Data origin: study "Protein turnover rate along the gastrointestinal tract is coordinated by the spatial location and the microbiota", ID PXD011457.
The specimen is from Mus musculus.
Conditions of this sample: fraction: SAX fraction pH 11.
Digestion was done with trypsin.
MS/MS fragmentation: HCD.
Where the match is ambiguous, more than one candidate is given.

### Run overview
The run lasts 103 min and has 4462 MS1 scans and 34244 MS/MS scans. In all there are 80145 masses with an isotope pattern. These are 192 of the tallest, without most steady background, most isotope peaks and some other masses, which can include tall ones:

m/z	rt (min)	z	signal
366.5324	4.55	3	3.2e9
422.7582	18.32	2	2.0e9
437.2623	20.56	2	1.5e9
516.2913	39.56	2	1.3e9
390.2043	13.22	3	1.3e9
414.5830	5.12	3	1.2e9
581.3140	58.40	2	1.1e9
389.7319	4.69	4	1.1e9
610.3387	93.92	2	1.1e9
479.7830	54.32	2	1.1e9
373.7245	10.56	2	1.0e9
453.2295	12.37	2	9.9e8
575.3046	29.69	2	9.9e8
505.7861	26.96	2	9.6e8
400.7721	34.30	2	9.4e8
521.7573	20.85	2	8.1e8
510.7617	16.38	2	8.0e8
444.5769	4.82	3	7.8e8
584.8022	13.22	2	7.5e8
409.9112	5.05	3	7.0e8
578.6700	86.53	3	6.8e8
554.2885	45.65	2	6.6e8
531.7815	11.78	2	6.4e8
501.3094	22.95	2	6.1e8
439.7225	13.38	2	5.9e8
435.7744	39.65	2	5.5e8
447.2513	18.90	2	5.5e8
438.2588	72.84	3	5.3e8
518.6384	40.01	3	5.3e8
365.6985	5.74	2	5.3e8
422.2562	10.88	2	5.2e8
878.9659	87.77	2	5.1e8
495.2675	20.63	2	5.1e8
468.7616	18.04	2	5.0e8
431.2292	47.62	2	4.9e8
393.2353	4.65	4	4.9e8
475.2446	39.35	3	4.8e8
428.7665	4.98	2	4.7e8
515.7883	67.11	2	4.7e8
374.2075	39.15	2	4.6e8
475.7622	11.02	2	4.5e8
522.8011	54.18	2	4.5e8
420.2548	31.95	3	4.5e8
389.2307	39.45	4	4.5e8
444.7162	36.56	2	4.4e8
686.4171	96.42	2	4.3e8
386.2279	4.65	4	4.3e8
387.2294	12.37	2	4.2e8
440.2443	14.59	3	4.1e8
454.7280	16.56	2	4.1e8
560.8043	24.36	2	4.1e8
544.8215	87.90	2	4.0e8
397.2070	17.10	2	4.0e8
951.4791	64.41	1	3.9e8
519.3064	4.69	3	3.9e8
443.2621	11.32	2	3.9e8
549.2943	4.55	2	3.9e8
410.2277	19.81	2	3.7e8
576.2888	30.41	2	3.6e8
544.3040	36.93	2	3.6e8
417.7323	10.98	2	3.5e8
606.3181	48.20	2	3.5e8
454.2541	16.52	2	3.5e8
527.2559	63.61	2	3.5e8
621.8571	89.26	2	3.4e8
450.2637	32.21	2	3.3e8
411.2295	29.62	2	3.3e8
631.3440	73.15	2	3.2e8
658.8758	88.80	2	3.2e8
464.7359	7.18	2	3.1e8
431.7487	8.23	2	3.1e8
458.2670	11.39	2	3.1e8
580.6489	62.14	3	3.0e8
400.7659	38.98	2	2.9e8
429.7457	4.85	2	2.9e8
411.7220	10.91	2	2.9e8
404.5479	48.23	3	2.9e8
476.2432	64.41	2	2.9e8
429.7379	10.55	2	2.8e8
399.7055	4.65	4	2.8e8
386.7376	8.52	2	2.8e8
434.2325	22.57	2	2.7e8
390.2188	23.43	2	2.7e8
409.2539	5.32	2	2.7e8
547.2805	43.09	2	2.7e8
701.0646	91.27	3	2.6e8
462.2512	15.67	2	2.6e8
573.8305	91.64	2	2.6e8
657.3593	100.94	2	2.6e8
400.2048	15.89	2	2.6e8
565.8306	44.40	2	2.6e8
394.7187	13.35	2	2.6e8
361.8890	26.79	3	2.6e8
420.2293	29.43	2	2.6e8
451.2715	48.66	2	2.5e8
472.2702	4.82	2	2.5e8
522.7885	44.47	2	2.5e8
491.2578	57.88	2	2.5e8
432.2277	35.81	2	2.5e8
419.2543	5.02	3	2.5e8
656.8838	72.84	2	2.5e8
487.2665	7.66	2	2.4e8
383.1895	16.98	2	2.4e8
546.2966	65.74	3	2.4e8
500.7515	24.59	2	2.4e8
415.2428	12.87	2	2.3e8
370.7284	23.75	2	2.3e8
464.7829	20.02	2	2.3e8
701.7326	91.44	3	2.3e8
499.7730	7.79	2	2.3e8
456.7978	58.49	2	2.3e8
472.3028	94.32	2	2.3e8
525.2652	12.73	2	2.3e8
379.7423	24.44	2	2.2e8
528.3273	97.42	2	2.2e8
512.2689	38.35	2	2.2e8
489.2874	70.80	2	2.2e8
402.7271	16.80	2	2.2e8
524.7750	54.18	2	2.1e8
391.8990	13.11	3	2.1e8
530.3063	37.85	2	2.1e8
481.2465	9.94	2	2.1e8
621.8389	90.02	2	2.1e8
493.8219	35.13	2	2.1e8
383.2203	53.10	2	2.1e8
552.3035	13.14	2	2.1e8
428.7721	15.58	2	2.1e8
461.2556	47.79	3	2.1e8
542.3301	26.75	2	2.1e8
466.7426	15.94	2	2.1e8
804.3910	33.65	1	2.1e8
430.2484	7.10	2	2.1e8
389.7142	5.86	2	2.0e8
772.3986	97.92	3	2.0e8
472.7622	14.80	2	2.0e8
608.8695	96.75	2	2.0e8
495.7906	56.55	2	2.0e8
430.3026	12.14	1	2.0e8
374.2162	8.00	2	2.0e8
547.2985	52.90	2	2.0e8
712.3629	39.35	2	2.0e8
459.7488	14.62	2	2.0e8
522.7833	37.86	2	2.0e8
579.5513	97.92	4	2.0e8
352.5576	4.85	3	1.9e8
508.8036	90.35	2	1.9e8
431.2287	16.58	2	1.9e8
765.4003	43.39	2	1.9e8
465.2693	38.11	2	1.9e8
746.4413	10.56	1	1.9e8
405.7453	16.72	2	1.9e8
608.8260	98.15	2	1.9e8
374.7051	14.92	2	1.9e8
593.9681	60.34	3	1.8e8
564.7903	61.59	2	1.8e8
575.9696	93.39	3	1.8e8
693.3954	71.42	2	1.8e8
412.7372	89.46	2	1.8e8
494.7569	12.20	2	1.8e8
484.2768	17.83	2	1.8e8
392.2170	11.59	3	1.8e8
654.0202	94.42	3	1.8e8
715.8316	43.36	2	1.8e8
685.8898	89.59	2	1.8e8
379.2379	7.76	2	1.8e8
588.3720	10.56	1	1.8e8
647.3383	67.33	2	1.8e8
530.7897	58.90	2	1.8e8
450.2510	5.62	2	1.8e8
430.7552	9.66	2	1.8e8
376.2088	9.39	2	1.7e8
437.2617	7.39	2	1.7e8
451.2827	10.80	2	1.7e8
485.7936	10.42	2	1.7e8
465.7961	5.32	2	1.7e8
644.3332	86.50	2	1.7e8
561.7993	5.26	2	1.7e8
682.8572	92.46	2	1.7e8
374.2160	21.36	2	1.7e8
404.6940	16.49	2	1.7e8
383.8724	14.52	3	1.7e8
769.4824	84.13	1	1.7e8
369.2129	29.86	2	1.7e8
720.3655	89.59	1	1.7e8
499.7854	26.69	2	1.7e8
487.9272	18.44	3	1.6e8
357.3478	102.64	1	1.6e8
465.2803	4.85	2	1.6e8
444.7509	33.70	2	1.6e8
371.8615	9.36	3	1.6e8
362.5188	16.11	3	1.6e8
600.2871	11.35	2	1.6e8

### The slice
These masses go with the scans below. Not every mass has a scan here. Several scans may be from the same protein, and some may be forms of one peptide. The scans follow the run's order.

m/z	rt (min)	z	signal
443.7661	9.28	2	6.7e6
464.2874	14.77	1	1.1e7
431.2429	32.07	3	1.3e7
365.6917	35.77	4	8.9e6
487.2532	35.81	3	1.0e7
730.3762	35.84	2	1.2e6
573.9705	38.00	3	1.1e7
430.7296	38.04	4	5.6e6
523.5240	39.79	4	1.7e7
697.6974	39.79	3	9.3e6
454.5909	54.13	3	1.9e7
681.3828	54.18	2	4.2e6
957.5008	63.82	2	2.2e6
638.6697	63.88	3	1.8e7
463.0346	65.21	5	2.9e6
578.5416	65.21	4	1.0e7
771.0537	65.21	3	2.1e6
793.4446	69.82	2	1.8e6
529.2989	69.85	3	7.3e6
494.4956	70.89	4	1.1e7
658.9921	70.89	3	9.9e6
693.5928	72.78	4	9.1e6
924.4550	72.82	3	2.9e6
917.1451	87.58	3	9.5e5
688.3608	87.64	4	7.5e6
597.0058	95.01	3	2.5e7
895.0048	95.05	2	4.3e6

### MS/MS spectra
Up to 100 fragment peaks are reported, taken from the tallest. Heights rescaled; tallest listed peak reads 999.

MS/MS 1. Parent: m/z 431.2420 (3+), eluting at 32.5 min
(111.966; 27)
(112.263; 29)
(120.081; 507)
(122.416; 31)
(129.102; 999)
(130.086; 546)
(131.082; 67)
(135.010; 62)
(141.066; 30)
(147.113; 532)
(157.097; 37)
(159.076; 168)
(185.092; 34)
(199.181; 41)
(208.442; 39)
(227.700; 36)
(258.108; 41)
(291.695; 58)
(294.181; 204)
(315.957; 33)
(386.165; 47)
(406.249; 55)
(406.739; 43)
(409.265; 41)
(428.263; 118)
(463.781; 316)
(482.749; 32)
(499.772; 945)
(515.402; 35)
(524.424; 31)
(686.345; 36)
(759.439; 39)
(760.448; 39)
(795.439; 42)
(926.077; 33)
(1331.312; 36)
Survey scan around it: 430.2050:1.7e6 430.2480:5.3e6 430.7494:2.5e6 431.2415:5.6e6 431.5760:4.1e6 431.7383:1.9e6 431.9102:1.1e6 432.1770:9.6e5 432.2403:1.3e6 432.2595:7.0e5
Possible identities:
- GVRIRETADFK, 99%
Source protein: Filamin-B (Flnb, Q80X90)
Ions assigned: 147.113 y1 +K, 294.181 y2 +F, 157.097 b2 +GV, 291.695 b5(2+) +RIR, 406.739 b7(2+) +ET, 499.772 b9(2+) +AD, 130.086 y1-NH3, 795.439 b7-NH3, 129.102 a2, 120.081 imm(F)

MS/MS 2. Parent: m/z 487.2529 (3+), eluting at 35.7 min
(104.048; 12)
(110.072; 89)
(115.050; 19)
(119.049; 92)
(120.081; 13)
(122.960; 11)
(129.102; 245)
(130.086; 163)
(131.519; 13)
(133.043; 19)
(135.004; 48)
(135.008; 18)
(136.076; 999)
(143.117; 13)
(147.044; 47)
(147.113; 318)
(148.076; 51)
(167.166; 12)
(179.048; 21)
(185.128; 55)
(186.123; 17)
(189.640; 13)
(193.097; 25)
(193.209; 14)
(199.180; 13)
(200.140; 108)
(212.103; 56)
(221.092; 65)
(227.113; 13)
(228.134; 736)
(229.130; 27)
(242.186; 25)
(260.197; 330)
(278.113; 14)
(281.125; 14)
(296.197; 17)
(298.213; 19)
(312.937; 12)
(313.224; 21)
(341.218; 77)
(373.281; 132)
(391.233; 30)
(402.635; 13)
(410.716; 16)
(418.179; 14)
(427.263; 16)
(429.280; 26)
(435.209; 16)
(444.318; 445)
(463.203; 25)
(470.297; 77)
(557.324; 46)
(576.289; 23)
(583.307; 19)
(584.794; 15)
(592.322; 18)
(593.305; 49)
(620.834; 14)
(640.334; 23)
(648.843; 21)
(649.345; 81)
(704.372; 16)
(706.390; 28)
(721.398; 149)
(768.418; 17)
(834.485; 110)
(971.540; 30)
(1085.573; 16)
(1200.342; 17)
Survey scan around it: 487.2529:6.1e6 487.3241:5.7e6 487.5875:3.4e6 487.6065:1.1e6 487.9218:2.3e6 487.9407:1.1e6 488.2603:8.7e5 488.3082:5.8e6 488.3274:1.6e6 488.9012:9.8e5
Possible identities:
- YGGPNHISRSPFK, 99%
Source protein: Filamin-B (Flnb, Q80X90)
Ions assigned: 147.113 y1 +K, 391.233 y3 +PF, 721.398 y6 +SRS, 834.485 y7 +I, 971.540 y8 +H, 648.843 y12(2+), 221.092 b2 +YG, 278.113 b3 +G, 129.102 y1-H2O, 130.086 y1-NH3, 704.372 y6-NH3, 583.307 y10-NH3(2+), 640.334 y12-NH3(2+), 193.097 a2, 212.103 internal GGP, 110.072 imm(H), 120.081 imm(F), 136.076 imm(Y)

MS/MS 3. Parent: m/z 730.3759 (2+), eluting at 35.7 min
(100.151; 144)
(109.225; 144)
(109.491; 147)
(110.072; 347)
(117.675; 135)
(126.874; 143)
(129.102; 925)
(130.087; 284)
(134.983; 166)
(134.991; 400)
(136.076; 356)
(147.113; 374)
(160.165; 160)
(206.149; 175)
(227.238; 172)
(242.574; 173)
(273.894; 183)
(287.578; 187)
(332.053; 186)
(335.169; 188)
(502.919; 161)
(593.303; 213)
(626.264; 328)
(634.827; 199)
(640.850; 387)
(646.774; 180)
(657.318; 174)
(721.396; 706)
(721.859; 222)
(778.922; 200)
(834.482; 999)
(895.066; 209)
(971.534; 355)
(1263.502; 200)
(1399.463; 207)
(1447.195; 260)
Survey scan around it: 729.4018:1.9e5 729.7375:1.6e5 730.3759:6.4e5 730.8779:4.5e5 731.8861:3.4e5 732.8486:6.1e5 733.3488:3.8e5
Same neutral mass as scan 2, in a different charge state and at about the same time. Recurring here: that scan's y1, y6, y7 and y8.
Possible identities:
- YGGPNHISRSPFK, 90%
Source protein: Filamin-B (Flnb, Q80X90)
Ions assigned: 147.113 y1 +K, 721.396 y6, 834.482 y7 +I, 971.534 y8 +H, 626.264 b6, 657.318 b12(2+), 129.102 y1-H2O, 130.087 y1-NH3, 721.859 p-NH3(2+), 110.072 imm(H), 136.076 imm(Y)

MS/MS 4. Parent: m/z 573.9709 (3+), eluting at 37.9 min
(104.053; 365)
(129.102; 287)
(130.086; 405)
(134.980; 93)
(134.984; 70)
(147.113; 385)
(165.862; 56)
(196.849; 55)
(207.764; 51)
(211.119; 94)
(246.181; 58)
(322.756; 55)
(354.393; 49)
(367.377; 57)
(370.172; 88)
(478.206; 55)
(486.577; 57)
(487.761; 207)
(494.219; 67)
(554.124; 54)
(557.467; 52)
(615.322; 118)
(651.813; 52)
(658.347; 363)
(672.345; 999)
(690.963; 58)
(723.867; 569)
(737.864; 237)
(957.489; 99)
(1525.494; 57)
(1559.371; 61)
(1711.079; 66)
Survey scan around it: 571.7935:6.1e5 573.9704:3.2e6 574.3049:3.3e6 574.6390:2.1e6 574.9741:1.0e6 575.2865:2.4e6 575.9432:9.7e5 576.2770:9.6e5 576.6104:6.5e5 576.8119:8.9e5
Possible identities:
- ARAYGRGIEPTGNMVK, 90%
Source protein: Filamin-B (Flnb, Q80X90)
Ions assigned: 147.113 y1 +K, 246.181 y2 +V, 487.761 b9(2+), 615.322 b12(2+) +PTG, 672.345 b13(2+) +N, 737.864 b14(2+) +M, 129.102 y1-H2O, 130.086 y1-NH3, 211.119 b2-NH3, 658.347 b6-NH3, 957.489 b9-NH3, 370.172 internal PTGN, 104.053 imm(M)

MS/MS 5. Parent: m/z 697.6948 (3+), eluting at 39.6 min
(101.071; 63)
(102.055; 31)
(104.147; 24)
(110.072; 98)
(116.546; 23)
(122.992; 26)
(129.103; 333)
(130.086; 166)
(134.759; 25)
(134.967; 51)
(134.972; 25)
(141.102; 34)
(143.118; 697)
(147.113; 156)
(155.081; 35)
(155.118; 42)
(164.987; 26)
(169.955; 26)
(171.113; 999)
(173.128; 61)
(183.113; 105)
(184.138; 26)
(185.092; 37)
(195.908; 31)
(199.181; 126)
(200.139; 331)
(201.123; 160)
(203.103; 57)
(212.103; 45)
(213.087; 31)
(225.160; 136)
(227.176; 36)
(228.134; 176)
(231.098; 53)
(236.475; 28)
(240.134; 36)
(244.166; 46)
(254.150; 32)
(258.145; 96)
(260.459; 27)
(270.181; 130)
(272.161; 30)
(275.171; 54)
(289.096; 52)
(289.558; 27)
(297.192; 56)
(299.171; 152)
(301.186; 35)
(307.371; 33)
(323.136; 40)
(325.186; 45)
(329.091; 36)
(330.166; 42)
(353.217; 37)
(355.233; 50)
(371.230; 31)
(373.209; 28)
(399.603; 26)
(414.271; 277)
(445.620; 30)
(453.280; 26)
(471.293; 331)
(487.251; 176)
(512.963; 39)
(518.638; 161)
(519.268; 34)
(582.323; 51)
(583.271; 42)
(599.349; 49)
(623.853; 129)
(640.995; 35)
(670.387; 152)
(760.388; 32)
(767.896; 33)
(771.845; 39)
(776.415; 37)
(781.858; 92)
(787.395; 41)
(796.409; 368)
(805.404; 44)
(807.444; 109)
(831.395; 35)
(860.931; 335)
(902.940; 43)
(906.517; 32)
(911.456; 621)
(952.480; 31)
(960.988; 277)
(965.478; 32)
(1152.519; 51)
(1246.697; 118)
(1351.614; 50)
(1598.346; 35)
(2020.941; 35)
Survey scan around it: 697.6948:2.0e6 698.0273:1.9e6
Possible identities:
- VAVTEGC[+57.0215]QPSRVHAQGPGLK, 99%
Source protein: Filamin-B (Flnb, Q80X90)
Ions assigned: 147.113 y1 +K, 414.271 y4 +PGL, 471.293 y5 +G, 599.349 y6 +Q, 670.387 y7 +A, 807.444 y8 +H, 906.517 y9 +V, 1246.697 y12 +PSR, 623.853 y12(2+), 767.896 y14(2+) +C[+57.0215]Q, 796.409 y15(2+) +G, 860.931 y16(2+) +E, 911.456 y17(2+) +T, 960.988 y18(2+) +V, 640.995 y18(3+), 171.113 b2 +VA, 270.181 b3 +V, 371.230 b4 +T, 129.103 y1-H2O, 130.086 y1-NH3, 582.323 y6-NH3, 902.940 y17-NH3(2+), 952.480 y18-NH3(2+), 353.217 b4-H2O, 143.118 a2, 155.081 internal GP, 173.128 internal VT-CO, 183.113 internal VT-H2O, 185.092 internal PS, 201.123 internal VT, 203.103 internal TE-CO, 212.103 internal GPG, 213.087 internal TE-H2O, 231.098 internal TE, 254.150 internal AVT-H2O, 272.161 internal AVT, 289.096 internal C[+57.0215]Q, 325.186 internal GPGL, 330.166 internal VTE, 101.071 imm(Q), 102.055 imm(E), 110.072 imm(H)

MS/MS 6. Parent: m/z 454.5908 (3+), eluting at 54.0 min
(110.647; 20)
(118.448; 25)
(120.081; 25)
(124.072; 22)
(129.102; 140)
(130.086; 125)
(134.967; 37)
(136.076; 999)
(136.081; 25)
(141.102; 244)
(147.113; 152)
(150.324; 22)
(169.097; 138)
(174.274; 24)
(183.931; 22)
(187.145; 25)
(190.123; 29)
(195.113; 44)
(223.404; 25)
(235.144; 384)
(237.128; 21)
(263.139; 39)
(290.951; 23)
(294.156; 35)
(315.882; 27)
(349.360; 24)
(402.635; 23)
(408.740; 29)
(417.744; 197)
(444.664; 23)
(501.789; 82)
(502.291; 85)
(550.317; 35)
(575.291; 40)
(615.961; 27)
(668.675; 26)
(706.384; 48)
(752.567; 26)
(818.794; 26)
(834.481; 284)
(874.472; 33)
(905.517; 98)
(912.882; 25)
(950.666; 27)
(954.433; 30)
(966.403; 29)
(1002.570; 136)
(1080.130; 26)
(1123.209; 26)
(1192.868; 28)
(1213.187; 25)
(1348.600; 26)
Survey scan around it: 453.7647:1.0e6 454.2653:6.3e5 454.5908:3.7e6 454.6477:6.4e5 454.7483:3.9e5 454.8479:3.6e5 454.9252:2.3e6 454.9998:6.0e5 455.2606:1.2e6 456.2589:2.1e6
Possible identities:
- YVPPAPGRYTIK, 90%
Source protein: Filamin-B (Flnb, Q80X90)
Ions assigned: 147.113 y1 +K, 834.481 y7, 417.744 y7(2+), 905.517 y8 +A, 1002.570 y9 +P, 501.789 y9(2+), 550.317 y10(2+) +P, 263.139 b2 +YV, 129.102 y1-H2O, 130.086 y1-NH3, 408.740 y7-H2O(2+), 235.144 a2, 141.102 internal PA-CO, 169.097 internal PA, 195.113 internal PP, 575.291 internal PGRYT, 136.076 imm(Y), 502.291 y9(2+) isotope

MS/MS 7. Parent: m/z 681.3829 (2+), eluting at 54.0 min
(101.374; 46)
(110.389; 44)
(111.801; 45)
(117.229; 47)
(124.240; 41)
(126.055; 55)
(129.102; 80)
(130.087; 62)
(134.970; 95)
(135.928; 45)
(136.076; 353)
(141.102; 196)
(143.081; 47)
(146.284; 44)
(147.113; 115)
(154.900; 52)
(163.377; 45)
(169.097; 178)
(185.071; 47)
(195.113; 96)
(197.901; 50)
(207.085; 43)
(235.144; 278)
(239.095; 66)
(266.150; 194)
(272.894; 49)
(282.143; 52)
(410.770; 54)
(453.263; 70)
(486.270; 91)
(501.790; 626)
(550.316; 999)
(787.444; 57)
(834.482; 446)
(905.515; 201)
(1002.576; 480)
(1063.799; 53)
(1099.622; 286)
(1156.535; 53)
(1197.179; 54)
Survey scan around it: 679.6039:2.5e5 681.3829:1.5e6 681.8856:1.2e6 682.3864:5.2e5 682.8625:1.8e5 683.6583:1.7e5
The same neutral mass as scan 6, at another charge and at about the same time. Recurring here: scan 6's y1, y7, y8, y9, y9(2+) and y10(2+).
Possible identities:
- YVPPAPGRYTIK, 90%
Source protein: Filamin-B (Flnb, Q80X90)
Ions assigned: 147.113 y1 +K, 834.482 y7, 905.515 y8 +A, 453.263 y8(2+), 1002.576 y9 +P, 501.790 y9(2+), 1099.622 y10 +P, 550.316 y10(2+), 129.102 y1-H2O, 130.087 y1-NH3, 235.144 a2, 141.102 internal PA-CO, 169.097 internal PA, 195.113 internal PP, 266.150 internal PPA, 136.076 imm(Y)

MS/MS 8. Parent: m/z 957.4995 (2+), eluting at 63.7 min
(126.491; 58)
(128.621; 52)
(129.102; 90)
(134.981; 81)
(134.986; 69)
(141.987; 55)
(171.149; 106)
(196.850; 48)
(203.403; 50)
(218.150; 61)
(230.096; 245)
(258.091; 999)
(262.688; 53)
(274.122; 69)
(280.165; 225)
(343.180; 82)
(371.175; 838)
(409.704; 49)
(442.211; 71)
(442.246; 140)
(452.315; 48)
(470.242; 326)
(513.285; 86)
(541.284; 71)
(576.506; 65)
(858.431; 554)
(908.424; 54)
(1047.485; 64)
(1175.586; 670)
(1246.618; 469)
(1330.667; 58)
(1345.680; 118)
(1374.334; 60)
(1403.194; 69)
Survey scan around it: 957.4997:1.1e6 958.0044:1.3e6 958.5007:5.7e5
Possible identities:
- VVPC[+57.0215]LVAPVAGREC[+57.0215]STAK, 90%
Source protein: Filamin-B (Flnb, Q80X90)
Ions assigned: 218.150 y2 +AK, 908.424 y8, 1175.586 y11 +PVA, 1246.618 y12 +A, 1345.680 y13 +V, 858.431 y16(2+) +PC[+57.0215]L, 129.102 y1-H2O, 171.149 a2, 371.175 internal PC[+57.0215]L, 470.242 internal VPC[+57.0215]L

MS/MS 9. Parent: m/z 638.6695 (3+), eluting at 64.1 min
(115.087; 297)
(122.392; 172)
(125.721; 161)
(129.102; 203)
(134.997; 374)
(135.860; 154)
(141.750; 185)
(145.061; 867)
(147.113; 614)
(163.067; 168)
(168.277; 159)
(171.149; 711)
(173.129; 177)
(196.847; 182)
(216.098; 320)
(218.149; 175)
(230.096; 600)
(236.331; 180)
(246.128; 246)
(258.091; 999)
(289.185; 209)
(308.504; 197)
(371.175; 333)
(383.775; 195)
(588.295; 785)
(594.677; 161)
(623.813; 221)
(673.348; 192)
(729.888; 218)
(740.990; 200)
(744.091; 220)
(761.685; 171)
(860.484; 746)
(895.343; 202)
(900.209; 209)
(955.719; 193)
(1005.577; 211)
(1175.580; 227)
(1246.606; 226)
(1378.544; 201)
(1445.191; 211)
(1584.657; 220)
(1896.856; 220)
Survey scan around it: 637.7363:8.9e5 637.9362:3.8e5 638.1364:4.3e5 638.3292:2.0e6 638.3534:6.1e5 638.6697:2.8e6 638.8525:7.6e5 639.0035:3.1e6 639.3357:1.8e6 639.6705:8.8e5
Possible identities:
- VVPC[+57.0215]LVAPVAGREC[+57.0215]STAK, 90%
Source protein: Filamin-B (Flnb, Q80X90)
Ions assigned: 147.113 y1 +K, 218.149 y2 +A, 1175.580 y11, 588.295 y11(2+), 623.813 y12(2+) +A, 673.348 y13(2+) +V, 729.888 y14(2+) +L, 129.102 y1-H2O, 171.149 a2, 371.175 internal PC[+57.0215]L

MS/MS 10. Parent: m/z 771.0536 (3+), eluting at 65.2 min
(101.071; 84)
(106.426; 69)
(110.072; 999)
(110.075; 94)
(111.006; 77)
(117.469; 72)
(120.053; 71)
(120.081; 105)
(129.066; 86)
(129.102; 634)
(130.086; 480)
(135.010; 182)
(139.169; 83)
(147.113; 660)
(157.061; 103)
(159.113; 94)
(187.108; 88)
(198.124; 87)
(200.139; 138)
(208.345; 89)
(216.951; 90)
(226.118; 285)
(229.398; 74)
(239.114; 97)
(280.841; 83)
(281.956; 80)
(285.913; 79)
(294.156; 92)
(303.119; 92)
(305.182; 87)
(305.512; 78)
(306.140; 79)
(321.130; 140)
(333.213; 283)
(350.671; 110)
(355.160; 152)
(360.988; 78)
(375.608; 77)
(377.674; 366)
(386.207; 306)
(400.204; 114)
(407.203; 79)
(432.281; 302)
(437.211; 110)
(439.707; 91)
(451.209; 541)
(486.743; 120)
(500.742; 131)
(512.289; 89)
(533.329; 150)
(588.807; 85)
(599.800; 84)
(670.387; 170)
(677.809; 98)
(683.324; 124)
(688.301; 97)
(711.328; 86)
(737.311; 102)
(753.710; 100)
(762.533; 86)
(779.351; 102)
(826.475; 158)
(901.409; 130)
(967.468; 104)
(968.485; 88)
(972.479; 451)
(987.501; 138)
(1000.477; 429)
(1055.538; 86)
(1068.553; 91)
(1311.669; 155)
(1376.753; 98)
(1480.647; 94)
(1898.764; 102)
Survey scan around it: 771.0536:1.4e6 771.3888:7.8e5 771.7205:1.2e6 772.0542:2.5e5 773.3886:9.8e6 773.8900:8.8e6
Possible identities:
- NSHC[+57.0215]VRFVPQEMGVHTVSVK, 99%
Source protein: Filamin-B (Flnb, Q80X90)
Ions assigned: 147.113 y1 +K, 333.213 y3 +SV, 432.281 y4 +V, 533.329 y5 +T, 670.387 y6 +H, 826.475 y8 +GV, 1311.669 y12, 1055.538 y18(2+), 377.674 b6(2+), 901.409 b7 +F, 451.209 b7(2+), 1000.477 b8 +V, 500.742 b8(2+), 129.102 y1-H2O, 130.086 y1-NH3, 1068.553 y10-H2O, 321.130 b3-H2O, 737.311 b6-NH3, 972.479 a8, 159.113 internal VS-CO, 187.108 internal VS, 198.124 internal PQ-CO, 226.118 internal PQ, 239.114 internal HT, 294.156 internal GVH, 355.160 internal PQE, 101.071 imm(Q), 110.072 imm(H), 120.081 imm(F)

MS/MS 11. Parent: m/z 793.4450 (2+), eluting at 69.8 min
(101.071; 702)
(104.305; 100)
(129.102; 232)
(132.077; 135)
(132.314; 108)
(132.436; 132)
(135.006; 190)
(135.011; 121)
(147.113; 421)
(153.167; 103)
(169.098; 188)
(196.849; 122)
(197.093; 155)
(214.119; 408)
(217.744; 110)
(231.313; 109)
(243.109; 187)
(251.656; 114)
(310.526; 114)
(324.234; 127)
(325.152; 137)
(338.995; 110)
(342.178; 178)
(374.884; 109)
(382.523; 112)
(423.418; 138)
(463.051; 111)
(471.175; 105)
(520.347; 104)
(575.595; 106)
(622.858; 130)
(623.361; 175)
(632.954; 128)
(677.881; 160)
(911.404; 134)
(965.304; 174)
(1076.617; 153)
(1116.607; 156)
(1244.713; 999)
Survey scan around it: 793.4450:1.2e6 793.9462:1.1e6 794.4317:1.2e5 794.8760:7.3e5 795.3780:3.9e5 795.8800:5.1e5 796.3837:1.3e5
Possible identities:
- VNQPASFAIRLNGAK, 90%
Source protein: Filamin-B (Flnb, Q80X90)
Ions assigned: 147.113 y1 +K, 1076.617 y10, 1244.713 y12 +PA, 622.858 y12(2+), 214.119 b2 +VN, 342.178 b3 +Q, 129.102 y1-H2O, 677.881 y13-H2O(2+), 197.093 b2-NH3, 325.152 b3-NH3, 243.109 internal NGA, 101.071 imm(Q), 623.361 y12(2+) isotope

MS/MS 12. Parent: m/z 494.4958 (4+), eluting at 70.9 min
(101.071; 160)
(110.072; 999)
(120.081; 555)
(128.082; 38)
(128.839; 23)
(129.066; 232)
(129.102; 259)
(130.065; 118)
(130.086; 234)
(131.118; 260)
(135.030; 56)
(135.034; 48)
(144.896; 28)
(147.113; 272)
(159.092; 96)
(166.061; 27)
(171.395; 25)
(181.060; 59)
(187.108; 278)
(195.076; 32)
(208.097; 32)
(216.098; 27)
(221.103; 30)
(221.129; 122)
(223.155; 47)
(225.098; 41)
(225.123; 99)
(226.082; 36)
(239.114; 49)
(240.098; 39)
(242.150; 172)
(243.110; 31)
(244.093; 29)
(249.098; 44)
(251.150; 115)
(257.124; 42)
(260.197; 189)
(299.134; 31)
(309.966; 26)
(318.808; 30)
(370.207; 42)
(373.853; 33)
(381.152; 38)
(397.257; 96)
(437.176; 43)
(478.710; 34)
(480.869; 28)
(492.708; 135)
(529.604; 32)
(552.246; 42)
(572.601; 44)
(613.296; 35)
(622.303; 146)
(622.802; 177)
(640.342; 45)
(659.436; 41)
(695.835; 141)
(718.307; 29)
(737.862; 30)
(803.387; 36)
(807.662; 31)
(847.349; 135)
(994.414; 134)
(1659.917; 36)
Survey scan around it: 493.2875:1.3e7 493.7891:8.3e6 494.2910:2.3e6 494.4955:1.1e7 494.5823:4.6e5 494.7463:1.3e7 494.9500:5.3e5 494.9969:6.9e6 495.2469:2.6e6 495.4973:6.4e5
Possible identities:
- IQQNTFTRWC[+57.0215]NEHLK, 99%
Source protein: Filamin-B (Flnb, Q80X90) (or a close relative)
Ions assigned: 147.113 y1 +K, 260.197 y2 +L, 397.257 y3 +H, 640.342 y5 +NE, 622.303 y9(2+), 695.835 y10(2+) +F, 803.387 y12(2+) +NT, 242.150 b2 +IQ, 370.207 b3 +Q, 572.601 b13(3+), 129.102 y1-H2O, 130.086 y1-NH3, 613.296 y9-H2O(2+), 225.123 b2-NH3, 216.098 internal NT, 223.155 internal HL-CO, 226.082 internal NE-H2O, 243.110 internal QN, 244.093 internal NE, 251.150 internal HL, 257.124 internal QQ, 381.152 internal NEH, 101.071 imm(Q), 110.072 imm(H), 120.081 imm(F), 159.092 imm(W), 622.802 y9(2+) isotope

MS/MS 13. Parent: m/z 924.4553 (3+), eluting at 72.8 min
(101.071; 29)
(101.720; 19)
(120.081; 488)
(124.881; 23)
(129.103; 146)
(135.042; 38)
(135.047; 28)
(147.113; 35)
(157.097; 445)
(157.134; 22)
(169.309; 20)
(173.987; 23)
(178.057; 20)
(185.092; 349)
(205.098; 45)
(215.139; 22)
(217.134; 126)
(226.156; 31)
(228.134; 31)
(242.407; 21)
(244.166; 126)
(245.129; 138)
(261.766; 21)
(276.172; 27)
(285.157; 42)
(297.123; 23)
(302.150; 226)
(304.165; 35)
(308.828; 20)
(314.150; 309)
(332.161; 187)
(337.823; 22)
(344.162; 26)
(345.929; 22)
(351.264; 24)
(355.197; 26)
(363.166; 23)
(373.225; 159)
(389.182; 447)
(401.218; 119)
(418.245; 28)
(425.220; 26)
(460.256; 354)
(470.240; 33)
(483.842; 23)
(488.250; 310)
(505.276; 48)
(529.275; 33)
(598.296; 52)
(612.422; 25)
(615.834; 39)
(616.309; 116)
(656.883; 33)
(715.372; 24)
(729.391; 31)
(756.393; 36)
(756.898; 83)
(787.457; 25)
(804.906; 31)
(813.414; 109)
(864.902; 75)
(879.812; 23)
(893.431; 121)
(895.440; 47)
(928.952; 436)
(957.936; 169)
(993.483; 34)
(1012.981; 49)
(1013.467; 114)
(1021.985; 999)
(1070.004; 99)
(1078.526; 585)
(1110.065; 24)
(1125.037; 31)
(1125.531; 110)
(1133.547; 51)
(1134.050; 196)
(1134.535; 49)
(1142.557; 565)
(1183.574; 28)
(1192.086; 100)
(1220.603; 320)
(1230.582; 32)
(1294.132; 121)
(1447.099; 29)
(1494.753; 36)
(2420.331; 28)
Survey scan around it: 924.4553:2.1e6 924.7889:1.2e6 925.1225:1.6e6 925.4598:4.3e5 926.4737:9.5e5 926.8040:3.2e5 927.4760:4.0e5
Possible identities:
- SPFGVQIGEAC[+57.0215]NPNAC[+57.0215]RASGRGLQPK, 99%
Source protein: Filamin-B (Flnb, Q80X90)
Ions assigned: 147.113 y1 +K, 244.166 y2 +P, 756.393 y14(2+), 813.414 y15(2+) +N, 893.431 y16(2+) +C[+57.0215], 928.952 y17(2+) +A, 993.483 y18(2+) +E, 1021.985 y19(2+) +G, 1078.526 y20(2+) +I, 1142.557 y21(2+) +Q, 1192.086 y22(2+) +V, 1220.603 y23(2+) +G, 1294.132 y24(2+) +F, 895.440 y25(3+) +P, 185.092 b2 +SP, 332.161 b3 +F, 389.182 b4 +G, 488.250 b5 +V, 616.309 b6 +Q, 729.391 b7 +I, 129.103 y1-H2O, 226.156 y2-H2O, 355.197 y3-NH3, 1494.753 y14-NH3, 804.906 y15-NH3(2+), 1012.981 y19-H2O(2+), 1013.467 y19-NH3(2+), 1070.004 y20-NH3(2+), 1133.547 y21-H2O(2+), 1134.050 y21-NH3(2+), 1183.574 y22-NH3(2+), 314.150 b3-H2O, 470.240 b5-H2O, 598.296 b6-H2O, 157.097 a2, 304.165 a3, 460.256 a5, 205.098 internal FG, 217.134 internal PF-CO, 228.134 internal VQ, 245.129 internal PF, 285.157 internal GVQ, 302.150 internal PFG, 401.218 internal PFGV, 529.275 internal PFGVQ, 101.071 imm(Q), 120.081 imm(F)

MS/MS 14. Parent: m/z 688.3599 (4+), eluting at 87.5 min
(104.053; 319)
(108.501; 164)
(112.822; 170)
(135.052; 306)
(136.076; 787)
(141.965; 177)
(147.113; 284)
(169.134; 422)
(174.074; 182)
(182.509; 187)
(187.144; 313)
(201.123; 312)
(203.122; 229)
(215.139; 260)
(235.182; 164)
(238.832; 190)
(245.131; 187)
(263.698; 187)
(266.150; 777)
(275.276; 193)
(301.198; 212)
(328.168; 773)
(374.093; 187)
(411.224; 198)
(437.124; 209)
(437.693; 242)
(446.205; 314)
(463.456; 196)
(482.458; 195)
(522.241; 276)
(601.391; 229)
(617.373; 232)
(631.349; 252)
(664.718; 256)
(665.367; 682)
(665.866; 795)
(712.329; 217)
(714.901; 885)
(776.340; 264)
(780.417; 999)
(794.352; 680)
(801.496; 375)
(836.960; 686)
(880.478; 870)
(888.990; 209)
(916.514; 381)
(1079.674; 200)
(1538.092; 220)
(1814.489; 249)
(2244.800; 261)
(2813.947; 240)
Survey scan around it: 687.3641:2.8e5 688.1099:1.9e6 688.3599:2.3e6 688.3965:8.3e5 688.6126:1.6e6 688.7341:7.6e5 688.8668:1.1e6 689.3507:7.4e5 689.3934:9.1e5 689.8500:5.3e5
Possible identities:
- NGNHVANSPVSIMVVQSEIGDARRAK via the M+1 peak, 90%
Source protein: Filamin-B (Flnb, Q80X90)
Ions assigned: 147.113 y1 +K, 601.391 y5, 301.198 y5(2+), 665.367 y12(2+), 714.901 y13(2+) +V, 780.417 y14(2+) +M, 836.960 y15(2+) +I, 880.478 y16(2+) +S, 522.241 b5, 794.352 b8 +ANS, 446.205 b9(2+) +P, 201.123 y2-NH3, 776.340 b8-H2O, 437.693 b9-NH3(2+), 245.131 internal IM, 104.053 imm(M), 665.866 y12(2+) isotope

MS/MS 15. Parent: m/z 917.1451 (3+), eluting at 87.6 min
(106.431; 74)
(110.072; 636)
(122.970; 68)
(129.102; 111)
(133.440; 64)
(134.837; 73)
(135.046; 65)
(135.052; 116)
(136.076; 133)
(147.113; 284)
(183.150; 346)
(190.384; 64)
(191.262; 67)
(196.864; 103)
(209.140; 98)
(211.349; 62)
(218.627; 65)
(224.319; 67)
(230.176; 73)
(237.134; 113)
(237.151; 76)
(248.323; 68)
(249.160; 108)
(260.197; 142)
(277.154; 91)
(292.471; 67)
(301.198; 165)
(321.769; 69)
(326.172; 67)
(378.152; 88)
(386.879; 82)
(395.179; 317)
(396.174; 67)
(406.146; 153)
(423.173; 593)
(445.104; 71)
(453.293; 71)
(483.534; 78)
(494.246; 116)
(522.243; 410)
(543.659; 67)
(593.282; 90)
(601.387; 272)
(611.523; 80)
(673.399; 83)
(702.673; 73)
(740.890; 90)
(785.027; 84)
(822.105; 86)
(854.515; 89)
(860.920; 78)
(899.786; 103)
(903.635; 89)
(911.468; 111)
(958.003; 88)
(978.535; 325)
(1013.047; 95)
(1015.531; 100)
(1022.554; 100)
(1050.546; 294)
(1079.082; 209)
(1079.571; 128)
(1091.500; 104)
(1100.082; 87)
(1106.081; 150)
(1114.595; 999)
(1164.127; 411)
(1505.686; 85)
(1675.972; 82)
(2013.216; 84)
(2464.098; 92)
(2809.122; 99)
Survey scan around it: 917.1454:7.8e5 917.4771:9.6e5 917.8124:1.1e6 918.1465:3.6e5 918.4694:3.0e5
Possible identities:
- NGNHVANSPVSIMVVQSEIGDARRAK, 60%
Source protein: Filamin-B (Flnb, Q80X90), if the peptide is right
Ions assigned: 147.113 y1 +K, 601.387 y5, 301.198 y5(2+), 978.535 y18(2+), 1079.082 y20(2+) +NS, 1114.595 y21(2+) +A, 1164.127 y22(2+) +V, 822.105 y23(3+) +H, 423.173 b4, 522.243 b5 +V, 593.282 b6 +A, 129.102 y1-H2O, 1013.047 y19-H2O(2+), 1106.081 y21-NH3(2+), 406.146 b4-NH3, 395.179 a4, 494.246 a5, 911.468 p-NH3(3+), 209.140 internal HV-CO, 237.134 internal HV, 110.072 imm(H)

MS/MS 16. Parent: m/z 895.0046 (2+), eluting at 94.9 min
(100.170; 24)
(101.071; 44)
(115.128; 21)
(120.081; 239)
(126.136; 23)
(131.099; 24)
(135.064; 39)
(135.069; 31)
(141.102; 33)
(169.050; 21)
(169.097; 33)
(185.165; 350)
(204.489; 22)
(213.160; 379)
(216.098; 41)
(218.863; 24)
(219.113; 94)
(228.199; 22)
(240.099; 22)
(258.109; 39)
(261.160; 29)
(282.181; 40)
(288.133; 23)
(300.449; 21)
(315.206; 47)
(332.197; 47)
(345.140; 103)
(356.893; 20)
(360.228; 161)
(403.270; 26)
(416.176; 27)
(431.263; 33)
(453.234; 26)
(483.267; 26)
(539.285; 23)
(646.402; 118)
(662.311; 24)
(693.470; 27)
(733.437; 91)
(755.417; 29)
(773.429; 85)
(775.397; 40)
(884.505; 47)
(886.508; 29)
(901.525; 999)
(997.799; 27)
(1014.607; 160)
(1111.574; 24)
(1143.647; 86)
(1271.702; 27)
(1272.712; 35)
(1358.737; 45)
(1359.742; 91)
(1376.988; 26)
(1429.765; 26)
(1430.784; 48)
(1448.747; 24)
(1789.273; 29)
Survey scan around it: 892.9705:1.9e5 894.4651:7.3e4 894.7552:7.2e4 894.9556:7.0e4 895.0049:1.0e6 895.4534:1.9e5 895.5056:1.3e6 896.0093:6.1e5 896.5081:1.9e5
Possible identities:
- VLFASQEIPASPFRVK, 99%
Source protein: Filamin-B (Flnb, Q80X90)
Ions assigned: 646.402 y5, 733.437 y6 +S, 901.525 y8 +PA, 1014.607 y9 +I, 1143.647 y10 +E, 1271.702 y11 +Q, 1358.737 y12 +S, 1429.765 y13 +A, 213.160 b2 +VL, 360.228 b3 +F, 431.263 b4 +A, 775.397 b7 +SQE, 884.505 y8-NH3, 185.165 a2, 403.270 a4, 141.102 internal PA-CO, 169.097 internal PA, 216.098 internal SQ, 219.113 internal FA, 240.099 internal QE-H2O, 258.109 internal QE, 261.160 internal LF, 282.181 internal IPA, 332.197 internal LFA, 345.140 internal SQE, 416.176 internal ASQE, 101.071 imm(Q), 120.081 imm(F), 1272.712 y11 isotope

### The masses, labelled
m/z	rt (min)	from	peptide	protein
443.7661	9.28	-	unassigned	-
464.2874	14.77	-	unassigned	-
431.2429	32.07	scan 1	GVRIRETADFK	Flnb
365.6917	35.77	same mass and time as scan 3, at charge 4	YGGPNHISRSPFK	Flnb
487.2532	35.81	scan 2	YGGPNHISRSPFK	Flnb
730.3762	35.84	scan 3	YGGPNHISRSPFK	Flnb
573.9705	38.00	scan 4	ARAYGRGIEPTGNMVK	Flnb
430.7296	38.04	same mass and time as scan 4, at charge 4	ARAYGRGIEPTGNMVK	Flnb
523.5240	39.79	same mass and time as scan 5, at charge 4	VAVTEGC[+57.0215]QPSRVHAQGPGLK	Flnb
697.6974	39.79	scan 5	VAVTEGC[+57.0215]QPSRVHAQGPGLK	Flnb
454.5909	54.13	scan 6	YVPPAPGRYTIK	Flnb
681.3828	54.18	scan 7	YVPPAPGRYTIK	Flnb
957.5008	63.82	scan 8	VVPC[+57.0215]LVAPVAGREC[+57.0215]STAK	Flnb
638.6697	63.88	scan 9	VVPC[+57.0215]LVAPVAGREC[+57.0215]STAK	Flnb
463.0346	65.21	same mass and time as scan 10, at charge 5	NSHC[+57.0215]VRFVPQEMGVHTVSVK	Flnb
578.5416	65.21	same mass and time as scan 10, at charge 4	NSHC[+57.0215]VRFVPQEMGVHTVSVK	Flnb
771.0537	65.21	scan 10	NSHC[+57.0215]VRFVPQEMGVHTVSVK	Flnb
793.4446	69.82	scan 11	VNQPASFAIRLNGAK	Flnb
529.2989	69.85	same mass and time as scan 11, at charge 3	VNQPASFAIRLNGAK	Flnb
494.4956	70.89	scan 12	IQQNTFTRWC[+57.0215]NEHLK	Flnb (or a close relative)
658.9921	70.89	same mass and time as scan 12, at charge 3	IQQNTFTRWC[+57.0215]NEHLK	Flnb (or a close relative)
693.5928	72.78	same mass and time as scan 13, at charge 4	SPFGVQIGEAC[+57.0215]NPNAC[+57.0215]RASGRGLQPK	Flnb
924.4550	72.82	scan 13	SPFGVQIGEAC[+57.0215]NPNAC[+57.0215]RASGRGLQPK	Flnb
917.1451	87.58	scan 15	NGNHVANSPVSIMVVQSEIGDARRAK (uncertain)	Flnb, if the peptide is right
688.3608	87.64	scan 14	NGNHVANSPVSIMVVQSEIGDARRAK via the M+1 peak	Flnb
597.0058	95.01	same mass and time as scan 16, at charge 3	VLFASQEIPASPFRVK	Flnb
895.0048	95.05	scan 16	VLFASQEIPASPFRVK	Flnb

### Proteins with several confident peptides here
- Scans 1, 2, 3, 4, 5, 6, 7, 8, 9, 10, 11, 12, 13, 14 and 16: 12 peptides of Filamin-B (Flnb, Q80X90). These scans cover residues 17-31, 257-272, 440-476, 811-838, 988-1005, 1320-1339, 1981-2006, 2151-2170, 2302-2316 and 2456-2468 of its 2602 residues. 1 of the peptides could also come from a close relative. Scan 15 may belong here too.